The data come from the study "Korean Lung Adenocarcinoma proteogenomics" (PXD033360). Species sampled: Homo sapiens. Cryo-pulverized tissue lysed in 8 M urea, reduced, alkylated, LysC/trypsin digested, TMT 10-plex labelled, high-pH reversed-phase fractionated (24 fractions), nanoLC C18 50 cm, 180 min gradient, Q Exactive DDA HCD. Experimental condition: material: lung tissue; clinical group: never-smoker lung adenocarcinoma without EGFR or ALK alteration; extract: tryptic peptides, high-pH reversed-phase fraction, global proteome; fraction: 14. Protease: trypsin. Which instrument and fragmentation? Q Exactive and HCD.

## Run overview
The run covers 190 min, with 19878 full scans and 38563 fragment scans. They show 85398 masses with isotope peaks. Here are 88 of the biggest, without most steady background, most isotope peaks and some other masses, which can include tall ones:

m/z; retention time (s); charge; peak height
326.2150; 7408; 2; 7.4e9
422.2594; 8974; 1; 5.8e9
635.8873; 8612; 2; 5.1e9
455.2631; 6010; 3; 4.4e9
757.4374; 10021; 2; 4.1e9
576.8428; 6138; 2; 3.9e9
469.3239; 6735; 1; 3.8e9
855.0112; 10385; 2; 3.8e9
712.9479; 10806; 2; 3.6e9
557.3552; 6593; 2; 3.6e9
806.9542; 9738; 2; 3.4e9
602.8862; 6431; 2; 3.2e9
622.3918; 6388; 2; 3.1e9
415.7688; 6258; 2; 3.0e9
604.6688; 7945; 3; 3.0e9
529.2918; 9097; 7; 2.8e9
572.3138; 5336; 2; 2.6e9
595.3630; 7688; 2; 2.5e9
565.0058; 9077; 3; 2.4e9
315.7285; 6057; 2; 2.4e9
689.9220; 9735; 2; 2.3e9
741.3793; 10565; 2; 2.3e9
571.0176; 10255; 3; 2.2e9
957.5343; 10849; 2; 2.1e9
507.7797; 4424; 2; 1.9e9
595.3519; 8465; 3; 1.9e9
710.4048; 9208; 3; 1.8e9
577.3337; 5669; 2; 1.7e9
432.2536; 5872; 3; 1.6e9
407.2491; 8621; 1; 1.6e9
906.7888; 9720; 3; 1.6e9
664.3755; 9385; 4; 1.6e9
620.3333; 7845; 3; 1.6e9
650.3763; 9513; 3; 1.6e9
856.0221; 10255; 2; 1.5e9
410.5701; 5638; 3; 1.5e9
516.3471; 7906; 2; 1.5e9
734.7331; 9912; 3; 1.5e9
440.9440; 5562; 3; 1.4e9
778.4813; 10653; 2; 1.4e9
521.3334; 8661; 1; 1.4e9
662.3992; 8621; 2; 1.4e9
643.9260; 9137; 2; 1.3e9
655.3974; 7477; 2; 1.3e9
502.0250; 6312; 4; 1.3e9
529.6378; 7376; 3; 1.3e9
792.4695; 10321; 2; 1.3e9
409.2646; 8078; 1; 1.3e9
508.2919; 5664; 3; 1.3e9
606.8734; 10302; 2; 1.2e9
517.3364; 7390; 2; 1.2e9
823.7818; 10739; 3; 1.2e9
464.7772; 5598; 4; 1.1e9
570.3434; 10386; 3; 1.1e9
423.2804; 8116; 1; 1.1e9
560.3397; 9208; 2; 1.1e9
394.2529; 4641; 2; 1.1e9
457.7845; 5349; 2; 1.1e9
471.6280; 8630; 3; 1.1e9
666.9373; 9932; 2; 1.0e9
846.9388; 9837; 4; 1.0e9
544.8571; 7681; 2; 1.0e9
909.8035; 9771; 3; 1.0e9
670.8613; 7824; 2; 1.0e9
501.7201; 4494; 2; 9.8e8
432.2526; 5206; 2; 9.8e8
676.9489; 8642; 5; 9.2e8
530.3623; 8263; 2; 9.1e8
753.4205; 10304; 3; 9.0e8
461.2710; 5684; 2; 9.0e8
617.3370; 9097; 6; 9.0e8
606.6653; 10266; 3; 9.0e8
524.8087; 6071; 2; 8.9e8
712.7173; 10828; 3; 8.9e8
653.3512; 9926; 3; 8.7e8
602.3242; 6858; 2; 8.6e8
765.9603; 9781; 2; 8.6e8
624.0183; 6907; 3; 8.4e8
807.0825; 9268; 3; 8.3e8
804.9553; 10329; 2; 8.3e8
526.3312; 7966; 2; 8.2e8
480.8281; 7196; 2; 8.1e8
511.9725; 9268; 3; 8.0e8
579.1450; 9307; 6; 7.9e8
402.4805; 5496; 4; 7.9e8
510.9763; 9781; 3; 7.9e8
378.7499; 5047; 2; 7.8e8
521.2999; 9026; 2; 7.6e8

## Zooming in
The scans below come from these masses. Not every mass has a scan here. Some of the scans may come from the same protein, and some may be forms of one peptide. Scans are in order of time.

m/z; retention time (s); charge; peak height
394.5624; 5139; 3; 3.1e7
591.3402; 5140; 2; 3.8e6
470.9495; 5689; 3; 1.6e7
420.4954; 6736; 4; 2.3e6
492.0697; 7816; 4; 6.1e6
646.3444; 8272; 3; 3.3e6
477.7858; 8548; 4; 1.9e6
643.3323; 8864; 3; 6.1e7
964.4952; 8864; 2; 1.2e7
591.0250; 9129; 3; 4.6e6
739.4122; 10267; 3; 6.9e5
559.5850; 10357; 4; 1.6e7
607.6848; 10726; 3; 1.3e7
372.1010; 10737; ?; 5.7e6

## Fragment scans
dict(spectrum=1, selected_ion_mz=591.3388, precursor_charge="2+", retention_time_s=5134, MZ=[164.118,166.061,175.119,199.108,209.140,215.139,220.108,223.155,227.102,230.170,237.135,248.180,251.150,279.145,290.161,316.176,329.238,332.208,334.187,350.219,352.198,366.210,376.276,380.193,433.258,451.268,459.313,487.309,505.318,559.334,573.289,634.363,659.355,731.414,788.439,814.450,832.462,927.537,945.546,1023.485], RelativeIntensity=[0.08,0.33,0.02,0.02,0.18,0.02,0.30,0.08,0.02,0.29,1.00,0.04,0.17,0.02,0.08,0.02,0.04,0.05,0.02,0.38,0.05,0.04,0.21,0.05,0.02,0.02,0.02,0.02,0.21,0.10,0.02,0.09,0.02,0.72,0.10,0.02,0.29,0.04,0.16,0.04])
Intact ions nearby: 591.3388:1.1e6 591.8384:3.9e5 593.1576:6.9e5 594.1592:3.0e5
Suggested sequence: VHLTPEEK[TMT6plex], probability 99%
Matched peaks: int(TP) (199.108); a2 (209.140); int(LT) (215.139); int(HL-CO) (223.155); int(PE) (227.102); tag ion (230.170); b2 (237.135); int(HL) (251.150); b3-H2O (332.208); int(HLT-H2O) (334.187); b3 (350.219); int(HLT) (352.198); y4^2 (366.210); y1 (376.276); b4-H2O (433.258); b4 (451.268); y2-H2O (487.309); y2 (505.318); y3 (634.363); b6-H2O (659.355); y4 (731.414); y5-H2O (814.450); y5 (832.462); y6-H2O (927.537); y6 (945.546)

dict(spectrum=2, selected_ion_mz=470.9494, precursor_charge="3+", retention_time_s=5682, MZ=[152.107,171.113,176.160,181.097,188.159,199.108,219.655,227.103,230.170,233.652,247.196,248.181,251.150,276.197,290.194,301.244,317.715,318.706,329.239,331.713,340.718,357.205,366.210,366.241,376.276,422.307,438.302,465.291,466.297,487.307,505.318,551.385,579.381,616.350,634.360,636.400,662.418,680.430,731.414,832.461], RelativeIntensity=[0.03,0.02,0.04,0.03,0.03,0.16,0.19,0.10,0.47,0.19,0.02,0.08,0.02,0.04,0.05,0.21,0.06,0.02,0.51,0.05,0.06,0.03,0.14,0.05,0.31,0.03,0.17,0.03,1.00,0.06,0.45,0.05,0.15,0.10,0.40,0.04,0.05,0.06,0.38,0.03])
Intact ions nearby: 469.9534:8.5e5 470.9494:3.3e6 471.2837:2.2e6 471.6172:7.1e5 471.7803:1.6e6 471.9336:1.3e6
Compared with scan 1, this peptide measures about 229.16 Da heavier. Shared peaks include scan 1's y1, y2, y3, y4, y4^2 and y5. Shifted by that mass: that scan's b2 to 466.297, b3 to 579.381, b4 to 680.430.
Suggested sequence: [TMT6plex]-VHLTPEEK[TMT6plex], probability 99%
Matched peaks: int(TP-CO) (171.113); int(TP-H2O) (181.097); int(TP) (199.108); int(PE) (227.103); tag ion (230.170); b2^2 (233.652); int(HL) (251.150); b3^2 (290.194); a1 (301.244); b1 (329.239); b4-H2O^2 (331.713); b4^2 (340.718); y4-H2O^2 (357.205); y4^2 (366.210); y1 (376.276); a2 (438.302); b2 (466.297); y2-H2O (487.307); y2 (505.318); a3 (551.385); b3 (579.381); y3-H2O (616.350); y3 (634.360); b4-H2O (662.418); b4 (680.430); y4 (731.414); y5 (832.461)

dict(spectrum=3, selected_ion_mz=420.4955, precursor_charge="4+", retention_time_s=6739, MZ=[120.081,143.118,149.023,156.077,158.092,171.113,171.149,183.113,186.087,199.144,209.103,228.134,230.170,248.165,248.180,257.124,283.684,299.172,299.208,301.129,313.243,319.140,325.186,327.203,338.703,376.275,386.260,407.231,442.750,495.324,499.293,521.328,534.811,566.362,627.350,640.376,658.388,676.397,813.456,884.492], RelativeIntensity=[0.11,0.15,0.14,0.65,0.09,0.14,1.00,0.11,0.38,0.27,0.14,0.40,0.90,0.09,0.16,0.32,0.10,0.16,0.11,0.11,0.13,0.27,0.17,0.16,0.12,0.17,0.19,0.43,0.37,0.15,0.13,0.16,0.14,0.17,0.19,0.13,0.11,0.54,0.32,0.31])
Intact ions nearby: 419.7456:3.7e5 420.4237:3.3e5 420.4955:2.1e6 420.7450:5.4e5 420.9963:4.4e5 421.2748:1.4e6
Suggested sequence: VVAGVANALAHK[TMT6plex]YH, probability 99%
Matched peaks: int(VA-CO) (143.118); y1 (156.077); int(AN-CO) (158.092); int(VA) (171.113); a2 (171.149); int(AN) (186.087); b2 (199.144); int(AH) (209.103); int(VAG) (228.134); tag ion (230.170); int(ANA) (257.124); int(NAL) (299.172); a4 (299.208); y2-H2O (301.129); y2 (319.140); b4 (327.203); y3^2 (338.703); y4^2 (407.231); y5^2 (442.750); int(HK[TMT6plex]) (495.324); y6^2 (499.293); int(K[TMT6plex]Y) (521.328); y7^2 (534.811); int(AHK[TMT6plex]) (566.362); y9^2 (627.350); y3-H2O (658.388); y3 (676.397); y4 (813.456); y5 (884.492)

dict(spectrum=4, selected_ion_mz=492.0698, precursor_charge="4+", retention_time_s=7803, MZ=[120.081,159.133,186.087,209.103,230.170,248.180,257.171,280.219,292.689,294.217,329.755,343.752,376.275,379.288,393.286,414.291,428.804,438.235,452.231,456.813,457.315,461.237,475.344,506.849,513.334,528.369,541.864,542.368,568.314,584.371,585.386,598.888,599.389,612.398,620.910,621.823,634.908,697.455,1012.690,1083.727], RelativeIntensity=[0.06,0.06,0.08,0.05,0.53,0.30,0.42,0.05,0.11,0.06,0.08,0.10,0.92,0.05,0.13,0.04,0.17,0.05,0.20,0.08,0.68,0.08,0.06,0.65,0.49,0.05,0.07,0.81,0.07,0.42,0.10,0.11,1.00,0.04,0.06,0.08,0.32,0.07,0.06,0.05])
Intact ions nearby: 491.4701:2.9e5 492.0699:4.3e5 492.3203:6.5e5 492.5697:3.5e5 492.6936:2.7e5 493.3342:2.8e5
Suggested sequence: [TMT6plex]-K[TMT6plex]VVAGVANALAHK[TMT6plex], probability 99%
Matched peaks: int(AN) (186.087); int(AH) (209.103); tag ion (230.170); y2^2 (257.171); y3^2 (292.689); b1^2 (294.217); b2^2 (343.752); y1 (376.275); b3^2 (393.286); b4^2 (428.804); b5^2 (457.315); b6^2 (506.849); y2 (513.334); b7^2 (542.368); y3 (584.371); b8^2 (599.389); b9^2 (634.908); y4 (697.455); b6 (1012.690); b7 (1083.727)

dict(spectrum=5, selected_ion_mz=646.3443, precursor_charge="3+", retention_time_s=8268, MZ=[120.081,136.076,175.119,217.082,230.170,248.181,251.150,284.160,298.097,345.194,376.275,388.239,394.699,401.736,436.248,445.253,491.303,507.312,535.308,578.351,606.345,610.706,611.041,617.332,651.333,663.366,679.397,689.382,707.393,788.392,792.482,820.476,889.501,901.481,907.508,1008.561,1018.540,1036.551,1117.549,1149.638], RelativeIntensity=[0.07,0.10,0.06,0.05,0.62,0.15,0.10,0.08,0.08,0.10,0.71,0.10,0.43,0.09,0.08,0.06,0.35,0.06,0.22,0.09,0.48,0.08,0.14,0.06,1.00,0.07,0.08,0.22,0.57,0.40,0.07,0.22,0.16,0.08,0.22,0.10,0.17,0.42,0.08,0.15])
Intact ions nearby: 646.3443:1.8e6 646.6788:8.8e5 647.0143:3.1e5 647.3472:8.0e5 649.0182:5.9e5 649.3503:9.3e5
Suggested sequence: [TMT6plex]-GTFATLSELHC[Carbamidomethyl]DK[TMT6plex], probability 99%
Matched peaks: imm(F) (120.081); int(SE) (217.082); tag ion (230.170); int(LH) (251.150); int(HC[Carbamidomethyl]) (298.097); y1 (376.275); b2 (388.239); y4^2 (394.699); y2 (491.303); a3 (507.312); b3 (535.308); a4 (578.351); b4 (606.345); y3 (651.333); a5 (679.397); b5-H2O (689.382); b5 (707.393); y4 (788.392); a6 (792.482); b6 (820.476); b7-H2O (889.501); y5 (901.481); b7 (907.508); a8 (1008.561); b8-H2O (1018.540); b8 (1036.551); y7 (1117.549); b9 (1149.638)

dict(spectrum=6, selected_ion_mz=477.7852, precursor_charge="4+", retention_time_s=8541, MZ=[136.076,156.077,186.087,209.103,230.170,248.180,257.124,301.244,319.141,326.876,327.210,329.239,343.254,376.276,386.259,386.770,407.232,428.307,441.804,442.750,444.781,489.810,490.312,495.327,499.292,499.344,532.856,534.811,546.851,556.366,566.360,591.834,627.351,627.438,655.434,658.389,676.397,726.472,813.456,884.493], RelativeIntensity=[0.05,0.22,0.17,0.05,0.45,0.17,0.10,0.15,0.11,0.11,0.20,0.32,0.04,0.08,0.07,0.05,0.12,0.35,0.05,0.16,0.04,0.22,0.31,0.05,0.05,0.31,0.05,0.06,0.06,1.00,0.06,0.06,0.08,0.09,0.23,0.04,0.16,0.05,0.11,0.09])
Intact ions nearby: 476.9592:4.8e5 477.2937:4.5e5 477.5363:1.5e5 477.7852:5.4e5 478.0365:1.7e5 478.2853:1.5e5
Compared with scan 3, this peptide measures about 229.16 Da heavier. Recurring here: that scan's y3, y4, y4^2, y5, y5^2, y6^2, y7^2 and y9^2. Moved by the same mass: that scan's b2 to 428.307, b4 to 556.366.
Suggested sequence: [TMT6plex]-VVAGVANALAHK[TMT6plex]YH, probability 99%
Matched peaks: imm(Y) (136.076); y1 (156.077); int(AN) (186.087); int(AH) (209.103); tag ion (230.170); int(ANA) (257.124); a1 (301.244); y2 (319.141); b1 (329.239); y4^2 (407.232); b2 (428.307); y5^2 (442.750); int(HK[TMT6plex]) (495.327); y6^2 (499.292); b3 (499.344); y7^2 (534.811); b4 (556.366); int(AHK[TMT6plex]) (566.360); y8^2 (591.834); y9^2 (627.351); a5 (627.438); b5 (655.434); y3-H2O (658.389); y3 (676.397); b6 (726.472); y4 (813.456); y5 (884.493)

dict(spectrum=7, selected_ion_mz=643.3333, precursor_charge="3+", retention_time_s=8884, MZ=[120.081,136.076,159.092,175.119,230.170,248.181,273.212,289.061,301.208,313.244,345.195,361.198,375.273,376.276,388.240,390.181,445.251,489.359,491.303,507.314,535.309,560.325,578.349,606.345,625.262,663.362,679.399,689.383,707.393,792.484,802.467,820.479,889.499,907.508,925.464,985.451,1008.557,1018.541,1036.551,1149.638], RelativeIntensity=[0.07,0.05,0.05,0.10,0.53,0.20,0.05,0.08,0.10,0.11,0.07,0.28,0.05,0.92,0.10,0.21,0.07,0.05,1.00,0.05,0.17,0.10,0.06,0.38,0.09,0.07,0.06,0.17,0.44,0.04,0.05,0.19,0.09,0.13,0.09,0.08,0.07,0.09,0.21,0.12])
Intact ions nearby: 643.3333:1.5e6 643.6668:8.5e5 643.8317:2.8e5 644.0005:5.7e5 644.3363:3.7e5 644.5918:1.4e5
Relative to scan 5, the neutral mass is about 9.03 Da lighter. The peaks in common include that scan's b4, b5, b6, b7, b8, b9, y1 and y2. Shifted by that mass, divided by the ion's charge: scan 5's y4^2 to 390.181.
Suggested sequence: [TMT6plex]-GTFATLSELHC[Trioxidation]DK[TMT6plex], probability 90%
Matched peaks: imm(F) (120.081); tag ion (230.170); int(HC[Trioxidation]) (289.061); y1 (376.276); b2 (388.240); y4^2 (390.181); y2 (491.303); a3 (507.314); b3 (535.309); a4 (578.349); b4 (606.345); a5 (679.399); b5-H2O (689.383); b5 (707.393); a6 (792.484); b6-H2O (802.467); b6 (820.479); b7-H2O (889.499); b7 (907.508); a8 (1008.557); b8-H2O (1018.541); b8 (1036.551); b9 (1149.638)

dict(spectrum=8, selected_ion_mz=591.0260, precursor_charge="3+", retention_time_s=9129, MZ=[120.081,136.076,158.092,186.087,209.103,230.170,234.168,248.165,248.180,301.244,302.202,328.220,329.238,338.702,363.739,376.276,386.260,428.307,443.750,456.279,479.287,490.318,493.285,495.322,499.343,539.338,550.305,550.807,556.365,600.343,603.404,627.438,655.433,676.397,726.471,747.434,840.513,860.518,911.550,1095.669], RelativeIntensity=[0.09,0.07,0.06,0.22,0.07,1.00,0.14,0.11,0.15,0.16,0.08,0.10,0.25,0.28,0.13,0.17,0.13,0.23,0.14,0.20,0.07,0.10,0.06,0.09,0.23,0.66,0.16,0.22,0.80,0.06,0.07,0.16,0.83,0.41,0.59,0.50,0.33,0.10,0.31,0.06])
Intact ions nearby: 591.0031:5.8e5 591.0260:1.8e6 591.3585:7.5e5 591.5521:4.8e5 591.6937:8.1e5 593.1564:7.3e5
Relative to scan 6, this peptide measures about 137.06 Da lighter. The peaks in common include that scan's b1, b2, b3, b4, b5 and b6. Moved by the same mass, divided by the ion's charge: that scan's y3 to 539.338 (y2 here), y4 to 676.397 (y3 here), y4^2 to 338.702 (y3^2 here), y5 to 747.434 (y4 here).
Suggested sequence: [TMT6plex]-VVAGVANALAHK[TMT6plex]Y, probability 99%
Matched peaks: imm(Y) (136.076); int(AN-CO) (158.092); int(AN) (186.087); int(AH) (209.103); tag ion (230.170); a1 (301.244); b1 (329.238); y3^2 (338.702); b2 (428.307); int(HK[TMT6plex]) (495.322); b3 (499.343); y2 (539.338); y8-NH3^2 (550.305); y8-NH3^2 M+1 (550.807); b4 (556.365); a5 (627.438); b5 (655.433); y3 (676.397); b6 (726.471); y4 (747.434); b7 (840.513); y5 (860.518); b8 (911.550); b10 (1095.669)

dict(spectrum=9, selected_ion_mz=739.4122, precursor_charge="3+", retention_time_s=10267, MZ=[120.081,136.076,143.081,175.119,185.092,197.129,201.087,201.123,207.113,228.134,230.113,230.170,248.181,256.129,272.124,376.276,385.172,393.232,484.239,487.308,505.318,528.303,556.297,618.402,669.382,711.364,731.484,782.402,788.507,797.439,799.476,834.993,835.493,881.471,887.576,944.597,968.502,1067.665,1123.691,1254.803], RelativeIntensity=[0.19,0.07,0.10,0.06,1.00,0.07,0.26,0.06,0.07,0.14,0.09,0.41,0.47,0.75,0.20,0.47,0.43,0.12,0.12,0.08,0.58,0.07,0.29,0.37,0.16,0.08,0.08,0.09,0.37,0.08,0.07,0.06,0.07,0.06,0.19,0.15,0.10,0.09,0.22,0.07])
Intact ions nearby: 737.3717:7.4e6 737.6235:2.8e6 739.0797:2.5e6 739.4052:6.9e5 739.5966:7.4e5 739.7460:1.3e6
Suggested sequence: [Acetyl]-AAAEVADTQLM[Oxidation]LGVGLIEK[TMT6plex], probability 90%
Matched peaks: int(AA) (143.081); b2 (185.092); int(AE) (201.087); a3 (228.134); int(TQ) (230.113); tag ion (230.170); b3 (256.129); int(AAE) (272.124); y1 (376.276); b4 (385.172); b5 (484.239); y2-H2O (487.308); y2 (505.318); y3 (618.402); y4 (731.484); y5 (788.507); y6 (887.576); y7 (944.597)

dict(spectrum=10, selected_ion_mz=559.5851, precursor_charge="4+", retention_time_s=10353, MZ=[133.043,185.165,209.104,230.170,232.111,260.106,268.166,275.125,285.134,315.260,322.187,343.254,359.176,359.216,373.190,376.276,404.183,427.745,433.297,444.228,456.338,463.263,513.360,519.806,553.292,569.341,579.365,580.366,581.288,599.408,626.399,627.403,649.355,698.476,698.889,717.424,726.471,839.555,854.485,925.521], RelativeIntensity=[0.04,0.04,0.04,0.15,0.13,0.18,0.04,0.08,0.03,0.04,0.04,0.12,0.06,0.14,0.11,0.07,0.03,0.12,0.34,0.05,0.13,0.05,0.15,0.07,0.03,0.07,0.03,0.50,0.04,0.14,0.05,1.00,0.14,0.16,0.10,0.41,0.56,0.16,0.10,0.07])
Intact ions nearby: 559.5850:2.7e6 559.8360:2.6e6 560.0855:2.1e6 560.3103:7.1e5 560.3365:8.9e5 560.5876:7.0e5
Suggested sequence: [TMT6plex]-LLGNVLVC[Carbamidomethyl]VLAHHFGK[TMT6plex], probability 99%
Matched peaks: imm(C(cam)) (133.043); int(AH) (209.104); tag ion (230.170); int(VC[Carbamidomethyl]-CO) (232.111); int(VC[Carbamidomethyl]) (260.106); int(HH) (275.125); int(HF) (285.134); a1 (315.260); int(LAH) (322.187); b1 (343.254); int(VC[Carbamidomethyl]V) (359.176); y4^2 (359.216); int(LVC[Carbamidomethyl]) (373.190); y1 (376.276); y5^2 (427.745); y2 (433.297); int(C[Carbamidomethyl]VLA) (444.228); b2 (456.338); y6^2 (463.263); b3 (513.360); y7^2 (519.806); y8^2 (569.341); y3 (580.366); a4 (599.408); b4 (627.403); y9^2 (649.355); a5 (698.476); y10^2 (698.889); y4 (717.424); b5 (726.471); b6 (839.555); y5 (854.485); y6 (925.521)

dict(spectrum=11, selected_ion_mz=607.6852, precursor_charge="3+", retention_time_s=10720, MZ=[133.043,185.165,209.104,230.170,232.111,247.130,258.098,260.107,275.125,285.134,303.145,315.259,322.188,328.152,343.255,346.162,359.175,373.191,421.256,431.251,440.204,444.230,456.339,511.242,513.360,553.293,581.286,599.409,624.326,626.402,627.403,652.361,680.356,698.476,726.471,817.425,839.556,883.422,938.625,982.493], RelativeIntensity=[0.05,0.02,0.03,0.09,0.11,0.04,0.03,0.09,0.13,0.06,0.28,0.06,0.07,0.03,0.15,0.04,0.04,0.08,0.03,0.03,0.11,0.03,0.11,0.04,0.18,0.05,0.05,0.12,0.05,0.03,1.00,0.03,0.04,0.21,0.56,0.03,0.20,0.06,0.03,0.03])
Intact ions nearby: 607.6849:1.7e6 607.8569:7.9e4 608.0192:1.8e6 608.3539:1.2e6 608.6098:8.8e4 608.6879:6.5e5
Against scan 10, the neutral mass is about 414.28 Da lighter. Recurring here: that scan's b1, b2, b3, b4, b5 and b6. Shifted by that mass: that scan's y4 to 303.145 (y2 here), y5 to 440.204 (y3 here), y6 to 511.242 (y4 here).
Suggested sequence: [TMT6plex]-LLGNVLVC[Carbamidomethyl]VLAHHF, probability 99%
Matched peaks: imm(C(cam)) (133.043); int(AH) (209.104); tag ion (230.170); int(VC[Carbamidomethyl]-CO) (232.111); int(HH-CO) (247.130); int(VC[Carbamidomethyl]) (260.107); int(HH) (275.125); y2-H2O (285.134); y2 (303.145); a1 (315.259); int(LAH) (322.188); b1 (343.255); int(AHH) (346.162); int(VC[Carbamidomethyl]V) (359.175); int(LVC[Carbamidomethyl]) (373.191); int(VLAH) (421.256); y3 (440.204); int(C[Carbamidomethyl]VLA) (444.230); b2 (456.339); y4 (511.242); b3 (513.360); a4 (599.409); y5 (624.326); b4 (627.403); a5 (698.476); b5 (726.471); b6 (839.556); y7 (883.422); b7 (938.625); y8 (982.493)

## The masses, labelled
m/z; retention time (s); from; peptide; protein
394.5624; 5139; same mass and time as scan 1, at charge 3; VHLTPEEK[TMT6plex]; HBB (or a close relative)
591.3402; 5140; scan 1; VHLTPEEK[TMT6plex]; HBB (or a close relative)
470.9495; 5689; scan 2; [TMT6plex]-VHLTPEEK[TMT6plex]; HBB (or a close relative)
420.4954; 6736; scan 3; VVAGVANALAHK[TMT6plex]YH; HBB (or a close relative)
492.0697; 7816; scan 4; [TMT6plex]-K[TMT6plex]VVAGVANALAHK[TMT6plex]; HBB (or a close relative)
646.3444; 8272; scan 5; [TMT6plex]-GTFATLSELHC[Carbamidomethyl]DK[TMT6plex]; HBB (or a close relative)
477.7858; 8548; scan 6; [TMT6plex]-VVAGVANALAHK[TMT6plex]YH; HBB (or a close relative)
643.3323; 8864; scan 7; [TMT6plex]-GTFATLSELHC[Trioxidation]DK[TMT6plex]; HBB (or a close relative)
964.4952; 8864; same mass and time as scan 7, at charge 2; [TMT6plex]-GTFATLSELHC[Trioxidation]DK[TMT6plex]; HBB (or a close relative)
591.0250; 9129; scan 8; [TMT6plex]-VVAGVANALAHK[TMT6plex]Y; HBB (or a close relative)
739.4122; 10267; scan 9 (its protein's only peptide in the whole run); [Acetyl]-AAAEVADTQLM[Oxidation]LGVGLIEK[TMT6plex]; DENND10 (rests on one peptide)
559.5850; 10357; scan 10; [TMT6plex]-LLGNVLVC[Carbamidomethyl]VLAHHFGK[TMT6plex]; HBB (or a close relative)
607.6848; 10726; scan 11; [TMT6plex]-LLGNVLVC[Carbamidomethyl]VLAHHF; HBB (or a close relative)
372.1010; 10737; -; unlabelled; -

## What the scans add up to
- Scans 1, 2, 3, 4, 5, 6, 7, 8, 10 and 11: 7 peptides of Hemoglobin subunit beta (HBB, P68871). These scans cover residues 2-9, 84-96, 106-121 and 133-147 of its 147 residues. 4 of the peptides could also come from a close relative.